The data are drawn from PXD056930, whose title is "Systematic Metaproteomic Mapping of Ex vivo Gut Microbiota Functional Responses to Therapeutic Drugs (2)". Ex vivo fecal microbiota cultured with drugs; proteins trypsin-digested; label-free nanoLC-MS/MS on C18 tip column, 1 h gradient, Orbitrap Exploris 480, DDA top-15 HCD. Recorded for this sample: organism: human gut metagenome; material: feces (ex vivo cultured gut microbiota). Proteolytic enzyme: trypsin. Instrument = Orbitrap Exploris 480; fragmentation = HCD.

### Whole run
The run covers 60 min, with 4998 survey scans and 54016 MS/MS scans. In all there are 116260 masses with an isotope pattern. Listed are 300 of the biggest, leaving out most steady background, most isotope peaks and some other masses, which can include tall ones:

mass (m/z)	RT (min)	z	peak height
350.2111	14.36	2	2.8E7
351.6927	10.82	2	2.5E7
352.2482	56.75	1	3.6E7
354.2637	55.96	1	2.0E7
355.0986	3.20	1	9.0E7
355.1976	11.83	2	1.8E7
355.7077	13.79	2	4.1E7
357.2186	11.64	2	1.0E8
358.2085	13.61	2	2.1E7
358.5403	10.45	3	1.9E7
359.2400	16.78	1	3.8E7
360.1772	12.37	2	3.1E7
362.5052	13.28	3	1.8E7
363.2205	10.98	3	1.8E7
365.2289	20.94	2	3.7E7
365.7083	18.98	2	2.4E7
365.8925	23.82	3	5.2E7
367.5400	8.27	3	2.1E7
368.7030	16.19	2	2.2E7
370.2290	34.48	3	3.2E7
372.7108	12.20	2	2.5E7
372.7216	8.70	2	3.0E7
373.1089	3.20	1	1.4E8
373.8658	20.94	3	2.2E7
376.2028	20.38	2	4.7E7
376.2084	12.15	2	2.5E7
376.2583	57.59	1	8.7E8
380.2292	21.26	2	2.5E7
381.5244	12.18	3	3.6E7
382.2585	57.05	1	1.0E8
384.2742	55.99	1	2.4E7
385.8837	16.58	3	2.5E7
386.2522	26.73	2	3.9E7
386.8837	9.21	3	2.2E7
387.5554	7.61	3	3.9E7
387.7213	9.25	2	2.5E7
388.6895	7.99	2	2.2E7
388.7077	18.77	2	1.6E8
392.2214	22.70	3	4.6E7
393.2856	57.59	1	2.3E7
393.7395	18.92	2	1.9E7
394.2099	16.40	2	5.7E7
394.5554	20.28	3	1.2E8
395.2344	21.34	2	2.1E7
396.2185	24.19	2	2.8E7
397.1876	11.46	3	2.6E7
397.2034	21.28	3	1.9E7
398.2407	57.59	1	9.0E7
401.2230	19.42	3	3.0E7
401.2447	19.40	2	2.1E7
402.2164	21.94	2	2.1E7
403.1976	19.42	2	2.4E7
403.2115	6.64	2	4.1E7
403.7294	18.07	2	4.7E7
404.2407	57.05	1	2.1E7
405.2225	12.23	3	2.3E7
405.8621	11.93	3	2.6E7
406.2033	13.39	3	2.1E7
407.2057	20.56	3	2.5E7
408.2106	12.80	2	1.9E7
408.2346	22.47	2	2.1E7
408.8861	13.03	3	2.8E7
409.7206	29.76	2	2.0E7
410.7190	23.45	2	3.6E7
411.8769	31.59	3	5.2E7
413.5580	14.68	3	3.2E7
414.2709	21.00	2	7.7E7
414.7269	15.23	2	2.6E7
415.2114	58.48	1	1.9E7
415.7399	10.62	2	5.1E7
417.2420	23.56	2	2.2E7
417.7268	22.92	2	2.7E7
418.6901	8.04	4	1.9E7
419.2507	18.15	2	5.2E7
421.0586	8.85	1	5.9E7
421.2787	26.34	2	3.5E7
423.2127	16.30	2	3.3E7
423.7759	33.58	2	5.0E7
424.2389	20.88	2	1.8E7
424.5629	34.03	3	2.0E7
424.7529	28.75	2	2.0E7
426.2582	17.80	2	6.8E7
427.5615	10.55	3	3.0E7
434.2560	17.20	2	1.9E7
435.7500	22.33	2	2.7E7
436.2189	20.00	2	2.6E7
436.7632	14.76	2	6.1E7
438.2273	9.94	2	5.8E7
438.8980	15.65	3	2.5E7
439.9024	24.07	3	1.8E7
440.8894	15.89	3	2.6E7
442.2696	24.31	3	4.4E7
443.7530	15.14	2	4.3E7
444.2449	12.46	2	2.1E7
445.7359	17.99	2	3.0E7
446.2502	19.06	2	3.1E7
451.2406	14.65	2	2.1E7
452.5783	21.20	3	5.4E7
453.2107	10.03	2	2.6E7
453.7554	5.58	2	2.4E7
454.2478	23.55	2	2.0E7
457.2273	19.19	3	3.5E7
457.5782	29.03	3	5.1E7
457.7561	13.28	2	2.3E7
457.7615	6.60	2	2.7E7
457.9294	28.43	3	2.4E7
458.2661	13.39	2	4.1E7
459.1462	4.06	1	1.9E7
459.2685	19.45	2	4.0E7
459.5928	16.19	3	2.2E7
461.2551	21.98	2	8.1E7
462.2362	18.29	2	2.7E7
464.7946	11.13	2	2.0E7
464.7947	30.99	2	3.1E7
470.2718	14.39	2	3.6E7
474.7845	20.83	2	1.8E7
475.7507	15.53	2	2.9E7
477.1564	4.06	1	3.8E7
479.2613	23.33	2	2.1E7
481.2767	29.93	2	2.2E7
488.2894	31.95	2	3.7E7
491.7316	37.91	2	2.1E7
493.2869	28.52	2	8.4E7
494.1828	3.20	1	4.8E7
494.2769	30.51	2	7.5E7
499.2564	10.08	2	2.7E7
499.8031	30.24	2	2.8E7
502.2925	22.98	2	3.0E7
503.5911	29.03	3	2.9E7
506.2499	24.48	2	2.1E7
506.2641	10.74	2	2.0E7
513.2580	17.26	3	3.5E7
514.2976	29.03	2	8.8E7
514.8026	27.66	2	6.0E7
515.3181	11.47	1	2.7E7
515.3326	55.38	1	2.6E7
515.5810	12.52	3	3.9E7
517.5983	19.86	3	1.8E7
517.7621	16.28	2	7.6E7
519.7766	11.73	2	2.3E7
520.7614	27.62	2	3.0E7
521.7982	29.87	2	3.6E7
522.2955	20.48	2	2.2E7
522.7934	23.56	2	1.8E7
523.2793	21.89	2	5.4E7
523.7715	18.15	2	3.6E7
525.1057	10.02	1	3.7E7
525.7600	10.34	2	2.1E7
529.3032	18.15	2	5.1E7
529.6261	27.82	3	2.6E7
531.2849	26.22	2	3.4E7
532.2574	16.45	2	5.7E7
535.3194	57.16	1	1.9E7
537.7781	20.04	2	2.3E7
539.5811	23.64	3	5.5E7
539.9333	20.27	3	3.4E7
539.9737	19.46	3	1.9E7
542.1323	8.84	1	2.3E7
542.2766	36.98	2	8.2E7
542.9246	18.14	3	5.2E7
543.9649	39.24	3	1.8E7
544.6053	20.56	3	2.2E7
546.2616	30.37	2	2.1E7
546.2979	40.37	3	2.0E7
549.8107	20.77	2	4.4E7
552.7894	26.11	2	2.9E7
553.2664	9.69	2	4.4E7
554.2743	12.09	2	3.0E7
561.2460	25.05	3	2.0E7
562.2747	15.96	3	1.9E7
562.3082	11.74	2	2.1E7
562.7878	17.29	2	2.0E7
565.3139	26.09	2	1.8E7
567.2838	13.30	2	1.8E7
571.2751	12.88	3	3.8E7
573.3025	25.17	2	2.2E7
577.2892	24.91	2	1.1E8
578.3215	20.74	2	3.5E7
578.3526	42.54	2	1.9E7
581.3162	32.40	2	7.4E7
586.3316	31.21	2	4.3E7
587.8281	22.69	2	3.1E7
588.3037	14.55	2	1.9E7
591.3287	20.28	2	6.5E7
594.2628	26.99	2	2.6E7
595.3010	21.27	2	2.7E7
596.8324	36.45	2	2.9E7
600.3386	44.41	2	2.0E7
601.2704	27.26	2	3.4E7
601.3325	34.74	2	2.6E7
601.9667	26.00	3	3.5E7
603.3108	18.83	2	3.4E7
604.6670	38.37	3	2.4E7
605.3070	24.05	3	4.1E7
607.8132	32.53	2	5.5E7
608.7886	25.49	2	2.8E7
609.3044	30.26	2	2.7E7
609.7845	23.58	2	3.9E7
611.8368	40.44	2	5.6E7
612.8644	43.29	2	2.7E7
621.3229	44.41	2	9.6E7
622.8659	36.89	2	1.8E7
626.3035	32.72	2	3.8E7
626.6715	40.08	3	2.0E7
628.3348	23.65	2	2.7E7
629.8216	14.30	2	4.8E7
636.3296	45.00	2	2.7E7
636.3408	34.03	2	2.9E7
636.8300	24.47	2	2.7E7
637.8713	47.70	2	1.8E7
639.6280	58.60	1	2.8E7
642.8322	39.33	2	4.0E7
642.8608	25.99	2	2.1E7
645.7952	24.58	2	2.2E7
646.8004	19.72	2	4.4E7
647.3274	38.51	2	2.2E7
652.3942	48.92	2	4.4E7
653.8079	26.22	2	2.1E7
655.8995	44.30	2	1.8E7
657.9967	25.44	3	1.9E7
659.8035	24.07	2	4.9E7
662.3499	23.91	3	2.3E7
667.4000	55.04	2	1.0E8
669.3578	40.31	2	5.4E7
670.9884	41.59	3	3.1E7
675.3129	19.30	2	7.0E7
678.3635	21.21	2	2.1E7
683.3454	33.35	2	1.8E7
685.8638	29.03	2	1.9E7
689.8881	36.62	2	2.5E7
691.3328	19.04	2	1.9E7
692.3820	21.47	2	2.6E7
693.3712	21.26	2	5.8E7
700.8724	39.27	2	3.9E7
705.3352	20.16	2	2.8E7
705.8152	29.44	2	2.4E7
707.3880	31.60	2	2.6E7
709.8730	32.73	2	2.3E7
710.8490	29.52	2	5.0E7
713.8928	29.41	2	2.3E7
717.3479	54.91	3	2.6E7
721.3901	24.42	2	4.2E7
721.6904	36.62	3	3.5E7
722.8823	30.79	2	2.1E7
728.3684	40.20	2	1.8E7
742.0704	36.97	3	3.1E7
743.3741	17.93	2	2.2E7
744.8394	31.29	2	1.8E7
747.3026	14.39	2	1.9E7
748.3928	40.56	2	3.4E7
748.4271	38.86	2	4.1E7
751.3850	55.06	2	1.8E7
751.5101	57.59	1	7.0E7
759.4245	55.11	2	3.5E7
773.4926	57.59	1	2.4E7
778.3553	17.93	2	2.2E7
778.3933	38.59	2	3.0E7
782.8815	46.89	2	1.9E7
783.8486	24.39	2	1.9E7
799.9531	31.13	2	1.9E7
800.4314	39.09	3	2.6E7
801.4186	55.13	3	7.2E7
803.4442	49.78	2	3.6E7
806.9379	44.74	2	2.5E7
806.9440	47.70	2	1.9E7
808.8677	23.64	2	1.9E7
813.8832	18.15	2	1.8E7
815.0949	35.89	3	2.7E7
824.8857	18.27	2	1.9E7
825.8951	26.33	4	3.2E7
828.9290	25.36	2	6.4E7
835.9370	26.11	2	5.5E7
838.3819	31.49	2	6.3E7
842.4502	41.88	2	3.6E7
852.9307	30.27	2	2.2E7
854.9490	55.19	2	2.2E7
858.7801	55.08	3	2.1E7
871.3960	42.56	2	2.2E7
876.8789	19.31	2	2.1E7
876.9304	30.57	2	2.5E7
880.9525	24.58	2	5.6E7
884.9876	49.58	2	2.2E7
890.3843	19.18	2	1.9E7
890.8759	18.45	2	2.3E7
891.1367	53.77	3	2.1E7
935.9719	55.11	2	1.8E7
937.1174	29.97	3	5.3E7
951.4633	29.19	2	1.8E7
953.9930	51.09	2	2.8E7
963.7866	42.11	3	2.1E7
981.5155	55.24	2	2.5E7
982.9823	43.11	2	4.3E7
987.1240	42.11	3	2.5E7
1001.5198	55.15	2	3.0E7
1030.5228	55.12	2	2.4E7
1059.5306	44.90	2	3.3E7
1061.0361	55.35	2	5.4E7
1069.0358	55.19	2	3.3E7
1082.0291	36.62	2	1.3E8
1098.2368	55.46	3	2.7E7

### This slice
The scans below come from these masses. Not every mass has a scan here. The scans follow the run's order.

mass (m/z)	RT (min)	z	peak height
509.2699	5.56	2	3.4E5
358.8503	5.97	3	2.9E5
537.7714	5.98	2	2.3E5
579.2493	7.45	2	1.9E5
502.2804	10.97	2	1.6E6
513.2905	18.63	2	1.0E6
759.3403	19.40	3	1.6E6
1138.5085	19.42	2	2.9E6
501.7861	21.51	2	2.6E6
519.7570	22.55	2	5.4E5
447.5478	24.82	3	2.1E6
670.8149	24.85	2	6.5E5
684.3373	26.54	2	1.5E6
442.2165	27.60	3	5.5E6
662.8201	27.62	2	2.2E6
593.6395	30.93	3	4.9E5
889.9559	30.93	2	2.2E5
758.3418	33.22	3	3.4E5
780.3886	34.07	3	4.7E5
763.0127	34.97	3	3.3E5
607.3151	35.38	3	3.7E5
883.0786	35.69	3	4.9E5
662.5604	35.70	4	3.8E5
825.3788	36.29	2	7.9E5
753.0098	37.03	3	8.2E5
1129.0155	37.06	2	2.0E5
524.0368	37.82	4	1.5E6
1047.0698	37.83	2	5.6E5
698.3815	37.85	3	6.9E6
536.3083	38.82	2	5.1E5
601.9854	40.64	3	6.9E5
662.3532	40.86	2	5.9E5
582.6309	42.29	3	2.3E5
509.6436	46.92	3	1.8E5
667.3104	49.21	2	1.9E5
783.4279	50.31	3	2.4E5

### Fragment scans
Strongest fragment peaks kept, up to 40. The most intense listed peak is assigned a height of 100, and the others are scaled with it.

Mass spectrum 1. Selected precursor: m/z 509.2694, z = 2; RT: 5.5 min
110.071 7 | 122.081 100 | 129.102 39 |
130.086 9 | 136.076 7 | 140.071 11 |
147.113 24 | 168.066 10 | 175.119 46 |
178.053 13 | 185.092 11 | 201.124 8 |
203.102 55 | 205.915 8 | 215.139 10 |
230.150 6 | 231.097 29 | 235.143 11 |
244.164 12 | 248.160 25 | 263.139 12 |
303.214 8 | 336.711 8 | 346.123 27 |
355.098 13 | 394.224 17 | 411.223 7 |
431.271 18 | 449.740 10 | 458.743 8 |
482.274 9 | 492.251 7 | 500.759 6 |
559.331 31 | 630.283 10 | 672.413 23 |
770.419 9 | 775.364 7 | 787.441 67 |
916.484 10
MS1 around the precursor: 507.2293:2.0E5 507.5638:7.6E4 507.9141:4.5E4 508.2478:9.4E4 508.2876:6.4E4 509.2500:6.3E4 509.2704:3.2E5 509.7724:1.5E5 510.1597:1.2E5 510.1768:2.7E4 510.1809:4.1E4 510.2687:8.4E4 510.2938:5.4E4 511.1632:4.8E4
Fragment annotation:
175.119  y1
203.102  a2
231.097  b2
303.214  y2
336.711  y5++
346.123  b3
394.224  y6++
431.271  y3
449.740  y7-H2O++
458.743  y7++
500.759  precursor-NH3++
559.331  y4
672.413  y5
770.419  y6-NH3
787.441  y6
916.484  y7
Peptide candidates:
1) TEDLQQKR (confidence 99%)

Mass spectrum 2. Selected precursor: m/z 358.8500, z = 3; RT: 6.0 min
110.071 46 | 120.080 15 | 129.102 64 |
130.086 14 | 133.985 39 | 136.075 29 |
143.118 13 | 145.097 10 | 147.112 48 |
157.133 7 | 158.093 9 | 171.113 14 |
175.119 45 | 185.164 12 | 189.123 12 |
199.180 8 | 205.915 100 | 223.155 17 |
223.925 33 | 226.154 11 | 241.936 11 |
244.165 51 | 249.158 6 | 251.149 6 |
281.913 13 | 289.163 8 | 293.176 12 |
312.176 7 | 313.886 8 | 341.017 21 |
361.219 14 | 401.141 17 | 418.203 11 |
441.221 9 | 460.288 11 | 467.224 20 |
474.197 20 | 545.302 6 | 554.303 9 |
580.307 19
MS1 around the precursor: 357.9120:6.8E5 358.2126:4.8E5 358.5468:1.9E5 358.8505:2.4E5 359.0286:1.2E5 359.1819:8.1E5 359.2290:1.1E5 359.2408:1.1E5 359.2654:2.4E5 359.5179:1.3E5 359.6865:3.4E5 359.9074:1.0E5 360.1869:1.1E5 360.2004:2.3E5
Fragment annotation:
158.093  y1-NH3
175.119  y1
226.154  b2
289.163  y2
418.203  y3
Peptide candidates:
1) KPATAGMENR (confidence 90%)

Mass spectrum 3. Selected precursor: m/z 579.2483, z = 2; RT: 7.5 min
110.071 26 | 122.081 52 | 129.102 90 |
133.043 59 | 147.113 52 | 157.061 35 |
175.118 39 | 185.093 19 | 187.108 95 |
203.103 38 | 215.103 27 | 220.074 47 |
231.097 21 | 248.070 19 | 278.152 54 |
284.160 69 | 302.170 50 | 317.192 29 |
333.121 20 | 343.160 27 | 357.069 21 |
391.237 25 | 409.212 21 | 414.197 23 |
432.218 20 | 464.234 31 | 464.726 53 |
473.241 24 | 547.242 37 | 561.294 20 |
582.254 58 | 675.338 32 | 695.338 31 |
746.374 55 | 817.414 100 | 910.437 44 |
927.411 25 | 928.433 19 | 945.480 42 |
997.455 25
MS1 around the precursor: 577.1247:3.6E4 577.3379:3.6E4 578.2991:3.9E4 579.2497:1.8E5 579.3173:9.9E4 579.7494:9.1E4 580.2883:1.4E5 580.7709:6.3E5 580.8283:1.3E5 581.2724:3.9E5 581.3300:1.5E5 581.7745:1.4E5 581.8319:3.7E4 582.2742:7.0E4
Fragment annotation:
129.102  y1-H2O
133.043  a1
147.113  y1
220.074  a2
248.070  b2
582.254  y5
695.338  y6
910.437  y9
997.455  y10
Peptide candidates:
1) C(cam)SGSAITC(cam)SSK (confidence 99%)

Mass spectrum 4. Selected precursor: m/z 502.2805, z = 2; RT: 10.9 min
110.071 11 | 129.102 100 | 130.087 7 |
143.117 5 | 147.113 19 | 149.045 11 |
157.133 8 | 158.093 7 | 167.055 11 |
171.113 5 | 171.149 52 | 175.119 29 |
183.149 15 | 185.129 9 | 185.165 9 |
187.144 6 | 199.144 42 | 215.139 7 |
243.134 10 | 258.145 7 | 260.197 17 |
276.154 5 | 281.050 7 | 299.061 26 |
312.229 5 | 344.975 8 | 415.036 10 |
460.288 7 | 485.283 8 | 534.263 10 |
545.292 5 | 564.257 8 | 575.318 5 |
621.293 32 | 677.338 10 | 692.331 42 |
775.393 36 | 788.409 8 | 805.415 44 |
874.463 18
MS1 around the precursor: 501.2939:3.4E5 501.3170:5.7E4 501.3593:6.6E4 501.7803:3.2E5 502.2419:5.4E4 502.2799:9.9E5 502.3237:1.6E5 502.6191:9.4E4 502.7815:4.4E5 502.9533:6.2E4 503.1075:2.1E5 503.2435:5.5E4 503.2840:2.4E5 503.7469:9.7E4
Fragment annotation:
158.093  y1-NH3
171.149  a2
175.119  y1
199.144  b2
312.229  b3
534.263  y5
621.293  y6
692.331  y7
805.415  y8
Peptide candidates:
1) VVIASGTSNR (confidence 99%)

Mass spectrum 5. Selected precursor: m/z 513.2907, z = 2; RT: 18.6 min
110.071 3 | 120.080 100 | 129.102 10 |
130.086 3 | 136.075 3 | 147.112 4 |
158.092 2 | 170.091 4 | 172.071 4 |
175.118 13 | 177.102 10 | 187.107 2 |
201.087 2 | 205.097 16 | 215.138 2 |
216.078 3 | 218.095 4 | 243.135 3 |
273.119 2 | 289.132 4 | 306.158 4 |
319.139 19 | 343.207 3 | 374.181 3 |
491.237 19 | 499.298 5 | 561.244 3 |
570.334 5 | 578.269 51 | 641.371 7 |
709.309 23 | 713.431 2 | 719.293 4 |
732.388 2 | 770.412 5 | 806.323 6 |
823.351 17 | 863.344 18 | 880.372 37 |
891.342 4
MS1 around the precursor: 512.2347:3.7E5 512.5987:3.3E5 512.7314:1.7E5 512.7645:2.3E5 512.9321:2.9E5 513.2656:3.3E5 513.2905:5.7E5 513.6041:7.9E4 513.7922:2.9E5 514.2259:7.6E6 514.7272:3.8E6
Fragment annotation:
158.092  y1-NH3
175.118  y1
343.207  y3
499.298  y5
570.334  y6
641.371  y7
770.412  y8
Peptide candidates:
1) AALEAAGVPAR (confidence 90%)
Likely co-fragmented peptide: FGNMSGQMR [z=2] - b2 205.097, y2 306.158, b3 319.139, y4 491.237, y5 578.269, y6 709.309, y7 823.351, y8 880.372

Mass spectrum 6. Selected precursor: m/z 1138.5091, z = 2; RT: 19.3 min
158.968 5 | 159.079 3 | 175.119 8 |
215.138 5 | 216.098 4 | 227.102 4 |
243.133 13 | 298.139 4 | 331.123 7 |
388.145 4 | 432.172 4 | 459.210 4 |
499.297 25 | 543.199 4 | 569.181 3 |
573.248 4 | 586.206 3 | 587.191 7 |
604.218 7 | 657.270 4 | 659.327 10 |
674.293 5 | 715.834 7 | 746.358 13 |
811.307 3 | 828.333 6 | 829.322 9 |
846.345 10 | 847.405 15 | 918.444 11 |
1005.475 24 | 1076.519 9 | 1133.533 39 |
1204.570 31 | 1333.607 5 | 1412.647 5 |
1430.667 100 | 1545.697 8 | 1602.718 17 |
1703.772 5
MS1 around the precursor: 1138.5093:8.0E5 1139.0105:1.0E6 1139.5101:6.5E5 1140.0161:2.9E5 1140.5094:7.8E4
Fragment annotation:
175.119  y1
215.138  a2
216.098  NT internal
227.102  PE internal
243.133  b2
298.139  PEA internal
331.123  TDN internal
388.145  DNTG internal
432.172  TDNT internal
459.210  b4
499.297  y4
573.248  b5
657.270  b6-NH3
659.327  y5
674.293  b6
715.834  y14++
746.358  y6
828.333  b8-H2O
829.322  b8-NH3
846.345  b8
847.405  y7
918.444  y8
1005.475  y9
1076.519  y10
1133.533  y11
1204.570  y12
1333.607  y13
1412.647  y14-H2O
1430.667  y14
1545.697  y15
1602.718  y16
1703.772  y17
Peptide candidates:
1) IETDNTGDPEAGASATSC(cam)PQVR (confidence 99%)

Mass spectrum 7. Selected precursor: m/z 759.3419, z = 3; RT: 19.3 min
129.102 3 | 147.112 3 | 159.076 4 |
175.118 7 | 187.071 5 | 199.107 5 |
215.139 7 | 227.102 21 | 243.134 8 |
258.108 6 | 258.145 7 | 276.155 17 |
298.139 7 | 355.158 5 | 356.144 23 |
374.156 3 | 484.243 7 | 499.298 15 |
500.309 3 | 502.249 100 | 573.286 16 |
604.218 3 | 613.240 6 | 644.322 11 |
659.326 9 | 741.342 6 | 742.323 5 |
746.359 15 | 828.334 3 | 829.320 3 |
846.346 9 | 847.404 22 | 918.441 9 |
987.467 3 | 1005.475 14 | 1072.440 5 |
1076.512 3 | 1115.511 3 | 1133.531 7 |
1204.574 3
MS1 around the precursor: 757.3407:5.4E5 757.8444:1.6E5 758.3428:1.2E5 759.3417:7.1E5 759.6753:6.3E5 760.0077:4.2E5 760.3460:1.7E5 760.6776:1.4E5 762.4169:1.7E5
The same neutral mass as scan 6, in a different charge state and at about the same time. Recurring here: that scan's y5, y6, y7, y8, y9, y10, y11 and y12.
Fragment annotation:
175.118  y1
215.139  a2
243.134  b2
258.108  EAG internal
298.139  PEA internal
355.158  PEAG internal
499.298  y4
659.326  y5
746.359  y6
828.334  b8-H2O
829.320  b8-NH3
846.346  b8
847.404  y7
918.441  y8
987.467  y9-H2O
1005.475  y9
1072.440  b10
1076.512  y10
1133.531  y11
1204.574  y12
Peptide candidates:
1) IETDNTGDPEAGASATSC(cam)PQVR (confidence 99%)

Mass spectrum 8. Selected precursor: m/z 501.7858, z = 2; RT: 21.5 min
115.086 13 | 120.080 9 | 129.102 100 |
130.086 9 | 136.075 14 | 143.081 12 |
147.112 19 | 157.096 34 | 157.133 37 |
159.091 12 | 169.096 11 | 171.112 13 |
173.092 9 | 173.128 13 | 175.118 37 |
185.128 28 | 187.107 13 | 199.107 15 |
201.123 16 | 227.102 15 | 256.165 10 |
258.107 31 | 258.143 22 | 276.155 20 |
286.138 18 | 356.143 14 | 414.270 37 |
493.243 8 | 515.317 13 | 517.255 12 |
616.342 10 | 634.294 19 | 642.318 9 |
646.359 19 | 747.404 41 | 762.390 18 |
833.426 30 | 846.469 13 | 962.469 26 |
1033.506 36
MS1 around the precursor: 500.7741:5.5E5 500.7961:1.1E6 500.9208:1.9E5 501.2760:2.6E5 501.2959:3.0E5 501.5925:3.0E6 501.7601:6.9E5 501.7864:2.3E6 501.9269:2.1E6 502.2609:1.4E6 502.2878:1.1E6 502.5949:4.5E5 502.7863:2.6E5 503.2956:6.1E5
Fragment annotation:
129.102  a2
130.086  y1-NH3
147.112  y1
157.096  b2
256.165  b3
414.270  y4
515.317  y5
646.359  y6
747.404  y7
846.469  y8
Peptide candidates:
1) GVVTMTPAVK (confidence 99%)

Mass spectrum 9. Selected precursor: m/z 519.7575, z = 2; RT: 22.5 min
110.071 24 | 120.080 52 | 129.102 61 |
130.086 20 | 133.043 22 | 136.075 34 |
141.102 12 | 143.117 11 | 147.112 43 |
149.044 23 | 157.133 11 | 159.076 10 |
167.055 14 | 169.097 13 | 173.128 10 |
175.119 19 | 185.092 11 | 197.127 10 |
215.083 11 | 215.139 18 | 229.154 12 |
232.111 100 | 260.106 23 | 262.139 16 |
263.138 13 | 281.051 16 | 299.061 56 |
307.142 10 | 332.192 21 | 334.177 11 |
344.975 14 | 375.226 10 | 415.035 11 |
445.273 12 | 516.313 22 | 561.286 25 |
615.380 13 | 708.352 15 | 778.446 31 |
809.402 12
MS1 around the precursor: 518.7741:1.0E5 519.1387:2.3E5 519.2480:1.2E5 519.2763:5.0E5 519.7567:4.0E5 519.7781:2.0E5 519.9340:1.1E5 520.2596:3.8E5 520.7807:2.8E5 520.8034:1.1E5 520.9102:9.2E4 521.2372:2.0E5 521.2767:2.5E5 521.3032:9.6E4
Fragment annotation:
120.080  imm. F
129.102  y1-H2O
130.086  y1-NH3
147.112  y1
262.139  y2
375.226  y3
561.286  y5
708.352  y6
809.402  y7
Peptide candidates:
1) QTTFGELDK (confidence 99%)
Likely co-fragmented peptide: C(cam)VYVAIGQK [z=2] - b2 260.106, y3 332.192, y4 445.273, y5 516.313, y6 615.380, y7 778.446

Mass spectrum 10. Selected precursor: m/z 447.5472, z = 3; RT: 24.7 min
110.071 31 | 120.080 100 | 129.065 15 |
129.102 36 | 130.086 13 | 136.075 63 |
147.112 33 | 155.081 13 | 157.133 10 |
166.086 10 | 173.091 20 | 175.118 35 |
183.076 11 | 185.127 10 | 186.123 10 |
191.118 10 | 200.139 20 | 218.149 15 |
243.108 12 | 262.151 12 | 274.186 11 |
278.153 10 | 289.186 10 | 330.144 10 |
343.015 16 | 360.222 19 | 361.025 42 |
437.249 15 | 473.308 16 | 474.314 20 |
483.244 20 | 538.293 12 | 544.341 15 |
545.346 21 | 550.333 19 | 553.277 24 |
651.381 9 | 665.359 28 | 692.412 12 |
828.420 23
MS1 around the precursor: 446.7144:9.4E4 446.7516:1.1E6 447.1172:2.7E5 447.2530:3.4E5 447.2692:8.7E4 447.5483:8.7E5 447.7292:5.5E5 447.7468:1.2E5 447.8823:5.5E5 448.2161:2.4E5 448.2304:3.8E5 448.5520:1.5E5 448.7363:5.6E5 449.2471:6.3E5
Fragment annotation:
110.071  imm. H
136.075  imm. Y
175.118  y1
274.186  y2
437.249  y3
483.244  y7++
550.333  y4
665.359  y5
828.420  y6
Peptide candidates:
1) VM(ox)EHYDLYVR (confidence 99%)

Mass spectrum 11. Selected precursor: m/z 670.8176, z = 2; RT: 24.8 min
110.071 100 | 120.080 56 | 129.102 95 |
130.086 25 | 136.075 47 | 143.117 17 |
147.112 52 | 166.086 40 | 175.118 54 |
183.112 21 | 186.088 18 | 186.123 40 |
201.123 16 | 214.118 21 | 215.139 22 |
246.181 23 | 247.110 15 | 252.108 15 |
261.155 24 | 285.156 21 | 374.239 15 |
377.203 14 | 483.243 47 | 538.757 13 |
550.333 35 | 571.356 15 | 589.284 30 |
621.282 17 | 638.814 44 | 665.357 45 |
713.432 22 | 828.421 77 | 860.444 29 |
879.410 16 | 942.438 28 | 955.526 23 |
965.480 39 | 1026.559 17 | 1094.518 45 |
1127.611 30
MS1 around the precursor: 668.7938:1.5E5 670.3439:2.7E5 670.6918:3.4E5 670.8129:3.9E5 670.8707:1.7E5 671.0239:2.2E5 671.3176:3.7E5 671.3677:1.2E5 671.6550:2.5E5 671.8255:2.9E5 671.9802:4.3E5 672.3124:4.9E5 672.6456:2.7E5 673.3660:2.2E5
The same neutral mass as scan 10, in a different charge state and at about the same time. Recurring here: scan 10's y1, y4, y5, y6 and y7++.
Fragment annotation:
110.071  imm. H
136.075  imm. Y
175.118  y1
183.112  b2-CH4SO
247.110  b2
483.243  y7++
538.757  y8-H2O++
550.333  y4
589.284  y9-CH4SO++
621.282  y9++
638.814  precursor-CH4SO++
665.357  y5
828.421  y6
965.480  y7
1094.518  y8
Peptide candidates:
1) VM(ox)EHYDLYVR (confidence 99%)

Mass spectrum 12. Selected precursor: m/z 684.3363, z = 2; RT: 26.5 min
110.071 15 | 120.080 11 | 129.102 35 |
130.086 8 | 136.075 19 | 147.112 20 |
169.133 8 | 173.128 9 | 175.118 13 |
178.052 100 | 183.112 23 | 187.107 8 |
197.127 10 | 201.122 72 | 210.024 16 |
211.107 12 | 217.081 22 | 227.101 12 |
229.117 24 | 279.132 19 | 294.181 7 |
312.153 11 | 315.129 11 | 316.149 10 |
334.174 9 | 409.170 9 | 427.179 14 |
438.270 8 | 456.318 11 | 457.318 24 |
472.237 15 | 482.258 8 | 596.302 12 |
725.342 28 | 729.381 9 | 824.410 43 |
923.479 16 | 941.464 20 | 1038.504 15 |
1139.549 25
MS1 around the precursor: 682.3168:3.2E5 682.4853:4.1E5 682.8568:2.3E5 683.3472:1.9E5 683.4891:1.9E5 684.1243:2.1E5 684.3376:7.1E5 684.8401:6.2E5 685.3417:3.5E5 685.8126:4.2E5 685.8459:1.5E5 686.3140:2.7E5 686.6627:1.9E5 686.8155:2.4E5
Fragment annotation:
120.080  imm. F
129.102  y1-H2O
130.086  y1-NH3
147.112  y1
201.122  a2
211.107  b2-H2O
217.081  TD internal
229.117  b2
294.181  y2
312.153  b3-H2O
316.149  VTD internal
427.179  b4-H2O
482.258  y4
596.302  y5
725.342  y6
824.410  y7
923.479  y8
1038.504  y9
1139.549  y10
Peptide candidates:
1) EVTDVVENSTFK (confidence 99%)

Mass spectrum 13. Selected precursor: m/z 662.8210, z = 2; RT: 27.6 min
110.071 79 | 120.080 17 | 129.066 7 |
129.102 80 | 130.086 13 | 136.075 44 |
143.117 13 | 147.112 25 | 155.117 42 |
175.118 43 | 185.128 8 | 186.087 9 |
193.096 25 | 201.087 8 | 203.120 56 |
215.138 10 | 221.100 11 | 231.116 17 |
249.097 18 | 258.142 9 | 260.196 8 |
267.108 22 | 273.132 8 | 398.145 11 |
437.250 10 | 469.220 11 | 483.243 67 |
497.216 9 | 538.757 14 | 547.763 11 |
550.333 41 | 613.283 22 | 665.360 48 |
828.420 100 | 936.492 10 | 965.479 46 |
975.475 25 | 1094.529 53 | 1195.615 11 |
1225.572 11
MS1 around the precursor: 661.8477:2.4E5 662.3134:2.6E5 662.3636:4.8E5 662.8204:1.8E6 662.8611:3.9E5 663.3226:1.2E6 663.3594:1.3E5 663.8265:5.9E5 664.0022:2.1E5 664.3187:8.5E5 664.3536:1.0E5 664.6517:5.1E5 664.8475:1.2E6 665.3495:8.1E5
Relative to scan 10, the neutral mass is about 15.99 Da lighter. Shared peaks include scan 10's y1, y3, y4, y5, y6 and y7++.
Fragment annotation:
110.071  imm. H
136.075  imm. Y
175.118  y1
203.120  a2
231.116  b2
249.097  EH-H2O internal
267.108  EH internal
398.145  MEH internal
437.250  y3
469.220  a4
483.243  y7++
497.216  b4
538.757  y8-H2O++
547.763  y8++
550.333  y4
613.283  y9++
665.360  y5
828.420  y6
965.479  y7
1094.529  y8
1225.572  y9
Peptide candidates:
1) VMEHYDLYVR (confidence 99%)

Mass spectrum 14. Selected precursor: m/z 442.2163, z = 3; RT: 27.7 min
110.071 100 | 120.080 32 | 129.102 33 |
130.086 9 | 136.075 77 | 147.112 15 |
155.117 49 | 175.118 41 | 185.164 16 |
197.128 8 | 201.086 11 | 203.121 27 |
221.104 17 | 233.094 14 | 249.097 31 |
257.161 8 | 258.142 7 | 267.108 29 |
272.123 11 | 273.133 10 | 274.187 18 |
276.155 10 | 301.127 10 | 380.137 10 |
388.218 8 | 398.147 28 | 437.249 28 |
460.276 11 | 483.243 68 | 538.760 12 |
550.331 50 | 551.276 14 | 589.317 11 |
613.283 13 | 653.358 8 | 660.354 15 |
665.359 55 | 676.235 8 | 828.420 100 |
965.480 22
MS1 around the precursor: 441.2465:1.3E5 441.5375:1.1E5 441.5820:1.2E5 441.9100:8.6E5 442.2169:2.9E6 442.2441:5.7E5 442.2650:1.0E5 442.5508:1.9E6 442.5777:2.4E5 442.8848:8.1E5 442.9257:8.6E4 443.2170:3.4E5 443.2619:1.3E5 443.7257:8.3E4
Same neutral mass as scan 13, at another charge and at about the same time. The peaks in common include that scan's y1, y3, y4, y5, y6, y7, y7++ and y9++.
Fragment annotation:
110.071  imm. H
136.075  imm. Y
175.118  y1
203.121  a2
249.097  EH-H2O internal
257.161  y2-NH3
267.108  EH internal
273.133  HY-CO internal
274.187  y2
301.127  HY internal
380.137  MEH-H2O internal
398.147  MEH internal
437.249  y3
483.243  y7++
538.760  y8-H2O++
550.331  y4
613.283  y9++
665.359  y5
828.420  y6
965.480  y7
Peptide candidates:
1) VMEHYDLYVR (confidence 99%)

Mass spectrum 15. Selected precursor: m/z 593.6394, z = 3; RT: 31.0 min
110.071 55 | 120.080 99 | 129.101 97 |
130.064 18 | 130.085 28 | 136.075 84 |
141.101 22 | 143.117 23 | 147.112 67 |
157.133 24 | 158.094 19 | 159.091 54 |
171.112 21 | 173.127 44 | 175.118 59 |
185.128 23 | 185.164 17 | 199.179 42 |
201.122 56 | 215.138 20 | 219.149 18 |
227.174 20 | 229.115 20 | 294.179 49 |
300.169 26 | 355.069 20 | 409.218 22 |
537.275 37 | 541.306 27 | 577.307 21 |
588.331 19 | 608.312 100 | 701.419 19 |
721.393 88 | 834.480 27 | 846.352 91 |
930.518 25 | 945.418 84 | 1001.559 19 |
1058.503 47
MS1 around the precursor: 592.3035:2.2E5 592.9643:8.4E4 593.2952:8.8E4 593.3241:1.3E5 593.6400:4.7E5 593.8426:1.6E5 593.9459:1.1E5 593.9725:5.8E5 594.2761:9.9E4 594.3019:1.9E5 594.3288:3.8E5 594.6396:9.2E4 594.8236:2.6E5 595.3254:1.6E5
Fragment annotation:
136.075  imm. Y
157.133  LA-CO internal
158.094  y1-NH3
175.118  y1
185.128  LA internal
199.179  IL-CO internal
201.122  EV-CO internal
227.174  IL internal
229.115  EV internal
409.218  y3
537.275  y4
608.312  y5
721.393  y6
834.480  y7
846.352  b8
945.418  b9
1058.503  b10
Peptide candidates:
1) ASADRESEVILAQAYR (confidence 90%)

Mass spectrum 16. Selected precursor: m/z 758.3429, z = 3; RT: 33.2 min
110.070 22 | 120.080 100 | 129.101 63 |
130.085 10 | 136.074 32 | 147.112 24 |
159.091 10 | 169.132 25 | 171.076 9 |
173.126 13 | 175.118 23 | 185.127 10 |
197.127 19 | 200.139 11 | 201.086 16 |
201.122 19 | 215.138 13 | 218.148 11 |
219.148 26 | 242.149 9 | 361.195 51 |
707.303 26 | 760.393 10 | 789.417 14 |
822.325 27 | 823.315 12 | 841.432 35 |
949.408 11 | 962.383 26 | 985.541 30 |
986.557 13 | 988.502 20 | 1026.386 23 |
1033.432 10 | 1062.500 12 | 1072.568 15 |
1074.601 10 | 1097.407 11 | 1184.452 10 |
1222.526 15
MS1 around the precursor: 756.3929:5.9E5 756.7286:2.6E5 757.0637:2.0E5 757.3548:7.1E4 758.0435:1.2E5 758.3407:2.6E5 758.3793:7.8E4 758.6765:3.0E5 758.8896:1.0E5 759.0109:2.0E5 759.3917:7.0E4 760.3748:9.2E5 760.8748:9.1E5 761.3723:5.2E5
Fragment annotation:
120.080  imm. F
159.091  imm. W
175.118  y1
200.139  b2
361.195  y2
707.303  y6
822.325  y7
841.432  b9
962.383  y9-CH4SO
988.502  b10
1026.386  y9
1033.432  y10-CH4SO
1184.452  y11
Peptide candidates:
1) KAELGVDGAFTSAGM(ox)DGSSDWR (confidence 90%)

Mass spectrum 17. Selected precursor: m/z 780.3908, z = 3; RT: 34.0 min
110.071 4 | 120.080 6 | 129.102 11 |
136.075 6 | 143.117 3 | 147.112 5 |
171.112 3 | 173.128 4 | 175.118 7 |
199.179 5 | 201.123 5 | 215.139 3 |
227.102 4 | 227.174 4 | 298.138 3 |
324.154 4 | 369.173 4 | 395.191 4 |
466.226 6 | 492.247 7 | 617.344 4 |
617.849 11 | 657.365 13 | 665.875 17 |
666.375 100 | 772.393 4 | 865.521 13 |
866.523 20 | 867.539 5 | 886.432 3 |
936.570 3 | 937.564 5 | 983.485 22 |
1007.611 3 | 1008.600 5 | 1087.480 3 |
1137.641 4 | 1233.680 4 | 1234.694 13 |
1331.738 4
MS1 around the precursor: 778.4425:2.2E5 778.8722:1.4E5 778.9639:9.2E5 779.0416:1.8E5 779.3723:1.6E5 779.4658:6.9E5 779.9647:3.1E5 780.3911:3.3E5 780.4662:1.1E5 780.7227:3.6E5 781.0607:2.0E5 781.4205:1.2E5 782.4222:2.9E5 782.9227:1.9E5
Fragment annotation: -
Peptide candidates: unknown

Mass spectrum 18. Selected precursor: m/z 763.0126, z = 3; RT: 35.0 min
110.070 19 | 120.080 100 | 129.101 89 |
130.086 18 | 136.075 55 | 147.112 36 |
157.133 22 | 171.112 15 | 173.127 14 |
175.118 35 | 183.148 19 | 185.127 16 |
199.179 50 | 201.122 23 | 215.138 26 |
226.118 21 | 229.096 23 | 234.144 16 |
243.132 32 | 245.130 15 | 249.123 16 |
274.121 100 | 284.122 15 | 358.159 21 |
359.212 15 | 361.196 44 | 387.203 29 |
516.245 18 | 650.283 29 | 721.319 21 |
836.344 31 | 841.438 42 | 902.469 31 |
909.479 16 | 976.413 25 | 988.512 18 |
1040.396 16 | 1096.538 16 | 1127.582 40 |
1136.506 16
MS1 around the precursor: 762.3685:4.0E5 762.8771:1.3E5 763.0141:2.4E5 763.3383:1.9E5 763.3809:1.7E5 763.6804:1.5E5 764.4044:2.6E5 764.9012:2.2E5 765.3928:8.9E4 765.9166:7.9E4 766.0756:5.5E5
Fragment annotation: -
Peptide candidates: not identified

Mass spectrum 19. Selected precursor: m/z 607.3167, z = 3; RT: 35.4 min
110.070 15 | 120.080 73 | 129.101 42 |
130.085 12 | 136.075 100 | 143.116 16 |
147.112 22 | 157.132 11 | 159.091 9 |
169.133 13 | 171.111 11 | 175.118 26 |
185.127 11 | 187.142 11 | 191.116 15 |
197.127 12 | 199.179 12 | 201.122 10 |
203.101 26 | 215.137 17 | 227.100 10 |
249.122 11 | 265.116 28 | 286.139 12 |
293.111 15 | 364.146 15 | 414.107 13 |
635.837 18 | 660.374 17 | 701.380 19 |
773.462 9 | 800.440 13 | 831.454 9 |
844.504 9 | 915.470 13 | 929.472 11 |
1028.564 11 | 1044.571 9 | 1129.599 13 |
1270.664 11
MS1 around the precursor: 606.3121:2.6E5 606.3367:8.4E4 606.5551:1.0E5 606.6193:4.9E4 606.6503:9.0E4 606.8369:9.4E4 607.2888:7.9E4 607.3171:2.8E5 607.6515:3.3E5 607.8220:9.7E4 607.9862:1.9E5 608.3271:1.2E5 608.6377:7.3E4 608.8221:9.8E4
Fragment annotation:
120.080  imm. F
175.118  y1
191.116  a2
635.837  y12++
660.374  y6
773.462  y7
1044.571  y10
1270.664  y12
Peptide candidates:
1) AFM(ox)ALPEAEALTAANKR (confidence 90%)

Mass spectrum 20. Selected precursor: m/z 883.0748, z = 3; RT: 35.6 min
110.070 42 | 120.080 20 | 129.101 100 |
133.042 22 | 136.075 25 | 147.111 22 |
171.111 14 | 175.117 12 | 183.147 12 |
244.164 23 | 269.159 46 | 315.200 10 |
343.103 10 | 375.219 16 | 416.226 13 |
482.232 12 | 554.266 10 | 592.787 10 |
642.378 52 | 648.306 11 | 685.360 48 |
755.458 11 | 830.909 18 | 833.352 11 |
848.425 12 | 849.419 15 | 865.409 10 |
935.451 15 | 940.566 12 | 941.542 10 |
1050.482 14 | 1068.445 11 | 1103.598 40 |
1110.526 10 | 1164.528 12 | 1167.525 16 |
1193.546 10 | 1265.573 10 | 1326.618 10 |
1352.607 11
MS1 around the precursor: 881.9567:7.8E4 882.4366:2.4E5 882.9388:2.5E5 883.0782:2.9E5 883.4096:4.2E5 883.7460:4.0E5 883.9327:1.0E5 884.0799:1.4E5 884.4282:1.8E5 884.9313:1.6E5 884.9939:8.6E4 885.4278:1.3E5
Fragment annotation:
110.070  imm. H
120.080  imm. F
136.075  imm. Y
269.159  y2
315.200  b3
416.226  y3
482.232  b9++
554.266  PTAFH internal
648.306  b12++
685.360  y6
848.425  y7
849.419  b8
935.451  y8
1050.482  y9
1110.526  b10
1164.528  y10
1265.573  y11
1352.607  y12
Peptide candidates:
1) KVSPNDHANFGQSTNDSYPTAFHL (confidence 99%)

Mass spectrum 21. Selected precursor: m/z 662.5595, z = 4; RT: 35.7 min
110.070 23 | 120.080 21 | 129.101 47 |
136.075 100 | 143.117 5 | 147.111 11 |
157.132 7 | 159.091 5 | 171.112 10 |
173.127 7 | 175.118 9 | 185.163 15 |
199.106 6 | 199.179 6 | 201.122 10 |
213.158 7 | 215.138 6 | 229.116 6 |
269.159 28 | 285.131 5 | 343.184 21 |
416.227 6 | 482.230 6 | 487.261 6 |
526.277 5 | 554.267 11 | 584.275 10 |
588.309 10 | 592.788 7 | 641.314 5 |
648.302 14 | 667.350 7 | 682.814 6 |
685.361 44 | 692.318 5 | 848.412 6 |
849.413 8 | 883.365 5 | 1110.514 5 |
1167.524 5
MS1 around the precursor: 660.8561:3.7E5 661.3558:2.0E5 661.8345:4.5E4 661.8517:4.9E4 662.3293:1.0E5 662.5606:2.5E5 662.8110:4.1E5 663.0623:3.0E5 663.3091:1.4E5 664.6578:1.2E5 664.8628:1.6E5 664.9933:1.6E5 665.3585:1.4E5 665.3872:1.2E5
The same neutral mass as scan 20, at another charge and at about the same time. The peaks in common include that scan's b8, b9++, b10, b12++, y2, y3 and y6.
Fragment annotation:
110.070  imm. H
120.080  imm. F
136.075  imm. Y
171.112  PT-CO internal
199.106  PT internal
269.159  y2
285.131  FH internal
343.184  y6++
416.227  y3
482.230  b9++
487.261  y4
554.267  PTAFH internal
584.275  b11++
588.309  y5
641.314  b6
648.302  b12++
667.350  y6-H2O
682.814  b13-H2O++
685.361  y6
849.413  b8
1110.514  b10
Peptide candidates:
1) KVSPNDHANFGQSTNDSYPTAFHL (confidence 90%)

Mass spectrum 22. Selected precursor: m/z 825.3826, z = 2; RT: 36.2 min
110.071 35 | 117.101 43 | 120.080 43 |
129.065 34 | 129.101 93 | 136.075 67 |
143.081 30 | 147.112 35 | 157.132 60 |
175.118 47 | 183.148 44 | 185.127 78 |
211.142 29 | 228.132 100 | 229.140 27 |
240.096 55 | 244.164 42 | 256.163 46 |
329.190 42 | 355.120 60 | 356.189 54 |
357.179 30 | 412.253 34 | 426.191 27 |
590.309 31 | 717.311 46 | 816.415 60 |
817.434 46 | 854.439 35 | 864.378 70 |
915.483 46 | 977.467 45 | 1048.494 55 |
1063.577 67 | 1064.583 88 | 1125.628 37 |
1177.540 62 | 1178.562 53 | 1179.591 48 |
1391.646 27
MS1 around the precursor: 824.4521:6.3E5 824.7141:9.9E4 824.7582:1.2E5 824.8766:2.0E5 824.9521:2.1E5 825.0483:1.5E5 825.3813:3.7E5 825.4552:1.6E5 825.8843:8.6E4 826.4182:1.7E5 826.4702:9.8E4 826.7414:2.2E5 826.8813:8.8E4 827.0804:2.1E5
Fragment annotation:
120.080  imm. F
175.118  y1
240.096  b2-H2O
329.190  y3
355.120  b3-H2O
717.311  y7
864.378  y8
977.467  y9
1048.494  y10
1177.540  y11
1391.646  y13
Peptide candidates:
1) EQDVEALFGSDEPGR with an M+1 precursor (confidence 99%)

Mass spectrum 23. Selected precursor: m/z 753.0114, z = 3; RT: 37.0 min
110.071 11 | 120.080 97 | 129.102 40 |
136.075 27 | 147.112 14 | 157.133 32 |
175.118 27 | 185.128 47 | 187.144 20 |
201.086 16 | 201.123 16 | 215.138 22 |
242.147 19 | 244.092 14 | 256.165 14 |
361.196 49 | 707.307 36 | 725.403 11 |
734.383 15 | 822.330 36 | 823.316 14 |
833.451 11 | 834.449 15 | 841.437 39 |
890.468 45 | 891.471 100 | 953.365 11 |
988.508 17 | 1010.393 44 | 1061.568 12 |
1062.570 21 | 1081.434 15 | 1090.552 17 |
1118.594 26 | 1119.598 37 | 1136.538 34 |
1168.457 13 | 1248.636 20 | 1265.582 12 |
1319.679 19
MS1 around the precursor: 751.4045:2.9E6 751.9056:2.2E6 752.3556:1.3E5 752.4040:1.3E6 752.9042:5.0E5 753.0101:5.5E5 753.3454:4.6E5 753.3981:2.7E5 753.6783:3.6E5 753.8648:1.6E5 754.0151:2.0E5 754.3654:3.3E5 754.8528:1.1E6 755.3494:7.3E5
Against scan 16, this peptide measures about 15.99 Da lighter. Shared peaks include scan 16's b9, b10, y1, y2, y6 and y7. Shifted by that mass: scan 16's y9 to 1010.393, y11 to 1168.457.
Fragment annotation:
120.080  imm. F
175.118  y1
244.092  DGA internal
361.196  y2
707.307  y6
822.330  y7
841.437  b9
953.365  y8
988.508  b10
1010.393  y9
1081.434  y10
1168.457  y11
Peptide candidates:
1) KAELGVDGAFTSAGMDGSSDWR (confidence 90%)

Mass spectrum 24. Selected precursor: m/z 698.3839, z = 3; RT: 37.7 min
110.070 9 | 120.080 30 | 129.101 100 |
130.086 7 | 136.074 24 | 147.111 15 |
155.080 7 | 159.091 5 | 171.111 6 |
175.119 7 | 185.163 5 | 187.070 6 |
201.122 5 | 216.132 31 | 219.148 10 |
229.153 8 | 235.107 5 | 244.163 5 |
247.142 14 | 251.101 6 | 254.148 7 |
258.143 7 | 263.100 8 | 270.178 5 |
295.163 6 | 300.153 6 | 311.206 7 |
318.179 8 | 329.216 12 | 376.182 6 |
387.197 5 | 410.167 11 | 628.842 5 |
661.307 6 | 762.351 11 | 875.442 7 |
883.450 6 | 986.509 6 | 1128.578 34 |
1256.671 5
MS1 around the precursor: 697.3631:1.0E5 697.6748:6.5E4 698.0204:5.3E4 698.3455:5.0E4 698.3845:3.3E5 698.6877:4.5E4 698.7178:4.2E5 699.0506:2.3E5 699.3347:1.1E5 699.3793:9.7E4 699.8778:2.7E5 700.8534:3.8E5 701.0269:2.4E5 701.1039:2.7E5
Fragment annotation:
120.080  imm. F
129.101  y1-H2O
130.086  y1-NH3
147.111  y1
216.132  b2
254.148  PGV internal
258.143  y2-NH3
270.178  GVI internal
311.206  b3-H2O
329.216  b3
376.182  IFD internal
410.167  FDF internal
628.842  y12++
661.307  y6
762.351  y7
875.442  y8
1128.578  y11
1256.671  y12
Peptide candidates:
1) SKIFDFVKPGVITGDDVQK (confidence 90%)

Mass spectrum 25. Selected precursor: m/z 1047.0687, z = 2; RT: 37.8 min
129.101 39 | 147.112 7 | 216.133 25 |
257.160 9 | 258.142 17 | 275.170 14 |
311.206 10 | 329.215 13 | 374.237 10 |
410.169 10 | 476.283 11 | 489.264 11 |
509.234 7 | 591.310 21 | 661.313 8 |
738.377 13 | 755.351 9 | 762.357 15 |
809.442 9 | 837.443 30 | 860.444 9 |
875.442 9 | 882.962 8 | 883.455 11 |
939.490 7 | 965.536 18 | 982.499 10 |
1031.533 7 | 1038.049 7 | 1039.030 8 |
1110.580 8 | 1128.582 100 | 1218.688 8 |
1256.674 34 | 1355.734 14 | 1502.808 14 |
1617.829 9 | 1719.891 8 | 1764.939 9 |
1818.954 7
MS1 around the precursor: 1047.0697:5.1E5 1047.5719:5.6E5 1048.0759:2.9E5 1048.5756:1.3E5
Same neutral mass as scan 24, in a different charge state and at about the same time. Shared peaks include scan 24's b2, b3, y1, y6, y7, y8, y11 and y12.
Fragment annotation:
129.101  y1-H2O
147.112  y1
216.133  b2
257.160  y2-H2O
258.142  y2-NH3
275.170  y2
311.206  b3-H2O
329.215  b3
374.237  y3
410.169  FDF internal
476.283  b4
489.264  y4
509.234  FDFV internal
591.310  b5
661.313  y6
738.377  b6
762.357  y7
837.443  b7
860.444  b16++
875.442  y8
882.962  y16++
939.490  y17++
965.536  b8
1031.533  y10
1038.049  precursor-H2O++
1110.580  y11-H2O
1128.582  y11
1218.688  b11
1256.674  y12
1355.734  y13
1502.808  y14
1617.829  y15
1719.891  b16
1818.954  b17
Peptide candidates:
1) SKIFDFVKPGVITGDDVQK (confidence 99%)

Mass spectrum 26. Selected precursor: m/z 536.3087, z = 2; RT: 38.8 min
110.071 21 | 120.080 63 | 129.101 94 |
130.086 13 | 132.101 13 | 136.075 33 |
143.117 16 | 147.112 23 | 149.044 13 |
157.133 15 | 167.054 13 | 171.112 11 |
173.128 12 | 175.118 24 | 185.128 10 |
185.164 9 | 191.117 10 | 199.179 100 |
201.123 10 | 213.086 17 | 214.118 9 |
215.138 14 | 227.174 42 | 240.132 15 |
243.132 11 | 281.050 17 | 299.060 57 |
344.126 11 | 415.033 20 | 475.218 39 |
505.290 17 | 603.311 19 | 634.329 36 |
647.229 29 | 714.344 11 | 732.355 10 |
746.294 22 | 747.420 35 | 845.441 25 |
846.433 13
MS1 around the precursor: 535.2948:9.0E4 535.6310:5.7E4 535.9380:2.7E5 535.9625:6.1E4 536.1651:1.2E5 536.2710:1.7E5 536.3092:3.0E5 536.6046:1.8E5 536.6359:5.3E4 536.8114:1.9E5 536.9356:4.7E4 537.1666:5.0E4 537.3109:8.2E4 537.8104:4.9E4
Fragment annotation:
129.101  y1-H2O
130.086  y1-NH3
147.112  y1
199.179  a2
227.174  b2
344.126  PMD internal
603.311  y5
714.344  y6-H2O
732.355  y6
845.441  y7
Peptide candidates:
1) IILEPMDLK (confidence 70%)
2) LLLEKPDML (confidence 15%)
3) other (confidence 15%)
Different peptides fit this precursor.

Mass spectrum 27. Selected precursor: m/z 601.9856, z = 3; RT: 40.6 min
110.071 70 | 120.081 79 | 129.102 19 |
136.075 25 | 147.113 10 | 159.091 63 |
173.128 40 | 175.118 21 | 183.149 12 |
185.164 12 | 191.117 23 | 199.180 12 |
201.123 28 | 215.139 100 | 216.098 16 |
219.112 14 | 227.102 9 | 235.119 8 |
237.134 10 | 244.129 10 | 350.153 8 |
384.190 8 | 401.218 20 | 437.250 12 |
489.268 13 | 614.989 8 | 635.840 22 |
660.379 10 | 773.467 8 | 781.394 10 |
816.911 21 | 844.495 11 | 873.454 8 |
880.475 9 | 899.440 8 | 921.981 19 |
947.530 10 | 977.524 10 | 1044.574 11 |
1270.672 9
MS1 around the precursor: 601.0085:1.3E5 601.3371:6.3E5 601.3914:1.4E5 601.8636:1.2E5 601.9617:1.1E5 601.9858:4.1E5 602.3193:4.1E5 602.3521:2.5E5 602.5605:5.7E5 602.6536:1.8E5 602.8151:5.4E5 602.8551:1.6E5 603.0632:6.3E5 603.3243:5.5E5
Compared with scan 19, this peptide measures about 15.99 Da lighter. Shared peaks include scan 19's y1, y6, y7, y10, y12 and y12++.
Fragment annotation:
120.081  imm. F
175.118  y1
191.117  a2
219.112  b2
244.129  TAA internal
350.153  b3
635.840  y12++
660.379  y6
773.467  y7
844.495  y8
1044.574  y10
1270.672  y12
Peptide candidates:
1) AFMALPEAEALTAANKR (confidence 99%)

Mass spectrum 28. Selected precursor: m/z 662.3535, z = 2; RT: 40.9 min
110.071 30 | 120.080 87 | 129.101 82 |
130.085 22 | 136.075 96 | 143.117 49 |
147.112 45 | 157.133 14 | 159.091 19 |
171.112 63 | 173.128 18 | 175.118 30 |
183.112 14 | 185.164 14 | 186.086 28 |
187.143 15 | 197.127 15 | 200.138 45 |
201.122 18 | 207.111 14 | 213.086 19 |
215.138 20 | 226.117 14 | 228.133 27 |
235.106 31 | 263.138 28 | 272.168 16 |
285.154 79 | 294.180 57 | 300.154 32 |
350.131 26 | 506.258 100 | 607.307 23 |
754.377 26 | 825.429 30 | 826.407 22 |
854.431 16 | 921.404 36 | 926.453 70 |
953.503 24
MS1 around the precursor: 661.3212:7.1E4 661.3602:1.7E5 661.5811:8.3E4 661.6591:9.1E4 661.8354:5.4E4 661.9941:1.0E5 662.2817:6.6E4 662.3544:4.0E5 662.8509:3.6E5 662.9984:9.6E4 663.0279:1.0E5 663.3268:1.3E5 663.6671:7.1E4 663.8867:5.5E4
Fragment annotation:
120.080  imm. F
129.101  y1-H2O
130.085  y1-NH3
143.117  a2
147.112  y1
171.112  b2
186.086  AN internal
187.143  LT-CO internal
197.127  LT-H2O internal
200.138  NL-CO internal
213.086  PD internal
215.138  LT internal
228.133  NL internal
285.154  b3
294.180  y2
506.258  y4
607.307  y5
754.377  y6
926.453  y8
Peptide candidates:
1) VANLTAFTPDFK (confidence 99%)

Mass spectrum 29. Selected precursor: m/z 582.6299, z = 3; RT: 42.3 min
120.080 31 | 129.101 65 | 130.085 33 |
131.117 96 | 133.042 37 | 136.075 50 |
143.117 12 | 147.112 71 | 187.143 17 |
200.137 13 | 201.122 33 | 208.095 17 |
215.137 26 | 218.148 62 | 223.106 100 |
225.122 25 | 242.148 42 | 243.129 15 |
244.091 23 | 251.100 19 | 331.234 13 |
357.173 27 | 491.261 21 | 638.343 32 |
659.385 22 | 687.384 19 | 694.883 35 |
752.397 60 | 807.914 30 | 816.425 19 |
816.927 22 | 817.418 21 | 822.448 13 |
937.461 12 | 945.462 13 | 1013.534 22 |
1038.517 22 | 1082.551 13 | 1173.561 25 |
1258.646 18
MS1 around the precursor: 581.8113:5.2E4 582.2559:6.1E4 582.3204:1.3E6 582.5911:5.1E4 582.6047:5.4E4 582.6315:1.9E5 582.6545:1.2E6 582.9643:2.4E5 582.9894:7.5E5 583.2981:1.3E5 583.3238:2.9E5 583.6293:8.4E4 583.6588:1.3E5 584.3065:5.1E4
Fragment annotation:
129.101  y1-H2O
130.085  y1-NH3
136.075  imm. Y
147.112  y1
223.106  a2
251.100  b2
659.385  y5
822.448  y6
937.461  y7
1038.517  y8
Peptide candidates:
1) SYIETLTDYPWTKK with an M+1 precursor (confidence 90%)

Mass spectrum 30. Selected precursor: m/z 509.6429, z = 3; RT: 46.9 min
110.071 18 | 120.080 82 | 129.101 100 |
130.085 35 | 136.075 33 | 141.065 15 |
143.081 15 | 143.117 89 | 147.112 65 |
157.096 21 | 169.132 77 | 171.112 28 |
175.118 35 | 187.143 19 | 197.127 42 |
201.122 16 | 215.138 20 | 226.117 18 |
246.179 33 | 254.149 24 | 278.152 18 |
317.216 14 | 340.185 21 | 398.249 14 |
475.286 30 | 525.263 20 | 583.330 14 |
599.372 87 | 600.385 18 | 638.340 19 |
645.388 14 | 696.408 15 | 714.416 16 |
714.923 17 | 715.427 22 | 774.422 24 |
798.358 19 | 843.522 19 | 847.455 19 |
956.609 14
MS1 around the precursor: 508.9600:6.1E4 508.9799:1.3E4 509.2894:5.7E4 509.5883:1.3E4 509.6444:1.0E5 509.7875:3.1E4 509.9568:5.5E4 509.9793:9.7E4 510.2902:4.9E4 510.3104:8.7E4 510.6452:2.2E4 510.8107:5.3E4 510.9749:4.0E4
Fragment annotation:
129.101  a2
130.085  y1-NH3
147.112  y1
157.096  b2
246.179  y2
714.416  y14++
714.923  y14++ isotope
715.427  y7
843.522  y8
956.609  y9
Peptide candidates:
1) VGTLAELKDALAVVK (confidence 98%)

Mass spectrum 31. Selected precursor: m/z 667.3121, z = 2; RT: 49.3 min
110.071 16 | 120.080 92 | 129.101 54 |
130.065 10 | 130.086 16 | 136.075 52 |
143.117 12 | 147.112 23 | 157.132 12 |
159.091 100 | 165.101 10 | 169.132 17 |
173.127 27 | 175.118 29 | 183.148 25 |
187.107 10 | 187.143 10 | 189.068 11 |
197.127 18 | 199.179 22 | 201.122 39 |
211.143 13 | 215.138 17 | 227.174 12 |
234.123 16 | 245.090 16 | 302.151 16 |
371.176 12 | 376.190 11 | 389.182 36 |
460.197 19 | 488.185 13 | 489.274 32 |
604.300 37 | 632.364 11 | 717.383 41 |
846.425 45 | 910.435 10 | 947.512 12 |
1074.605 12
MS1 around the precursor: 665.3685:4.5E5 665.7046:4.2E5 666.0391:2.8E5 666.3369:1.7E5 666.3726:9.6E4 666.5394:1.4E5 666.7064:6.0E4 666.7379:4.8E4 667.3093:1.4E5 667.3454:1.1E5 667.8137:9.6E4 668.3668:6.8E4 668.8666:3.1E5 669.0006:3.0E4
Fragment annotation:
120.080  imm. F
159.091  imm. W
175.118  y1
245.090  b2
376.190  y3
460.197  a4
488.185  b4
489.274  y4
604.300  y5
717.383  y6
846.425  y7
Peptide candidates:
1) FN(-nh3)GWELDINSR (confidence 70%)
2) other (confidence 30%)

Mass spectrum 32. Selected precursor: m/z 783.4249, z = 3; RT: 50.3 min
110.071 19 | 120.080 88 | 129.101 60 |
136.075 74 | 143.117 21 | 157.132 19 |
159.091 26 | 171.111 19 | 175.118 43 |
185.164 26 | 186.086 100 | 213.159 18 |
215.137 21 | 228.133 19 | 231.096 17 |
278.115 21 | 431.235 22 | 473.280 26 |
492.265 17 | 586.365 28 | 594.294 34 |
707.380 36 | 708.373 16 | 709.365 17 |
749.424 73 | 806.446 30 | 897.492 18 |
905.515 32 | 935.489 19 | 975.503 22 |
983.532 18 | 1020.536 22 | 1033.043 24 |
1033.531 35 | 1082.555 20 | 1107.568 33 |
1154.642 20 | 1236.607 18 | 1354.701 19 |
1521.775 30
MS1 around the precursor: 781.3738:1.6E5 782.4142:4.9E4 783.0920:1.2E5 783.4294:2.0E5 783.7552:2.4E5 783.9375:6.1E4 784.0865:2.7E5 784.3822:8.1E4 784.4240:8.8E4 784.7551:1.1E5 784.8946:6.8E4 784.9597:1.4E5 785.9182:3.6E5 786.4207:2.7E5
Fragment annotation:
136.075  imm. Y
175.118  y1
215.137  a2
473.280  y4
586.365  y5
749.424  y6
897.492  b8
905.515  y8
1020.536  y9
1107.568  y10
1236.607  y11
Peptide candidates:
1) ELKNELLGITESDGVYLANIR with an M+1 precursor (confidence 90%)

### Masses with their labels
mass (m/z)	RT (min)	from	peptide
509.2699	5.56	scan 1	TEDLQQKR
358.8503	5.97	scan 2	KPATAGMENR
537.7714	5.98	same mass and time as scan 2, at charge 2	KPATAGMENR
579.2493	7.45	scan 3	C(cam)SGSAITC(cam)SSK
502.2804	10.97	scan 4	VVIASGTSNR
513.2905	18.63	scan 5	AALEAAGVPAR
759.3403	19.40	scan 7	IETDNTGDPEAGASATSC(cam)PQVR
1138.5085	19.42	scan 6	IETDNTGDPEAGASATSC(cam)PQVR
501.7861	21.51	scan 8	GVVTMTPAVK
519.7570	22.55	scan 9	QTTFGELDK
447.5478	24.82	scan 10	VM(ox)EHYDLYVR
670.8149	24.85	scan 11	VM(ox)EHYDLYVR
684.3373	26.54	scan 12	EVTDVVENSTFK
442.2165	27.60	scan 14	VMEHYDLYVR
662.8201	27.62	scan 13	VMEHYDLYVR
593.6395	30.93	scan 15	ASADRESEVILAQAYR
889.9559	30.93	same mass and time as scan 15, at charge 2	ASADRESEVILAQAYR
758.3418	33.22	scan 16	KAELGVDGAFTSAGM(ox)DGSSDWR
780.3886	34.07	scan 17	unassigned
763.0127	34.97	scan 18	unassigned
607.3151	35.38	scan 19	AFM(ox)ALPEAEALTAANKR
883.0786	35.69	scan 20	KVSPNDHANFGQSTNDSYPTAFHL
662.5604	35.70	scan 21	KVSPNDHANFGQSTNDSYPTAFHL
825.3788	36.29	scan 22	EQDVEALFGSDEPGR with an M+1 precursor
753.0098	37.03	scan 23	KAELGVDGAFTSAGMDGSSDWR
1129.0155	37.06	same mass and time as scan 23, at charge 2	KAELGVDGAFTSAGMDGSSDWR
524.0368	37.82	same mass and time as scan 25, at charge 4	SKIFDFVKPGVITGDDVQK
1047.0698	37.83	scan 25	SKIFDFVKPGVITGDDVQK
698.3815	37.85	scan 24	SKIFDFVKPGVITGDDVQK
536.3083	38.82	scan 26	IILEPMDLK (uncertain)
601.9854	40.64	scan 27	AFMALPEAEALTAANKR
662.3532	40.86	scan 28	VANLTAFTPDFK
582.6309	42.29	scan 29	SYIETLTDYPWTKK with an M+1 precursor
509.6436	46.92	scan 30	VGTLAELKDALAVVK
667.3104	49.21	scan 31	FN(-nh3)GWELDINSR (uncertain)
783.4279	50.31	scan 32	ELKNELLGITESDGVYLANIR with an M+1 precursor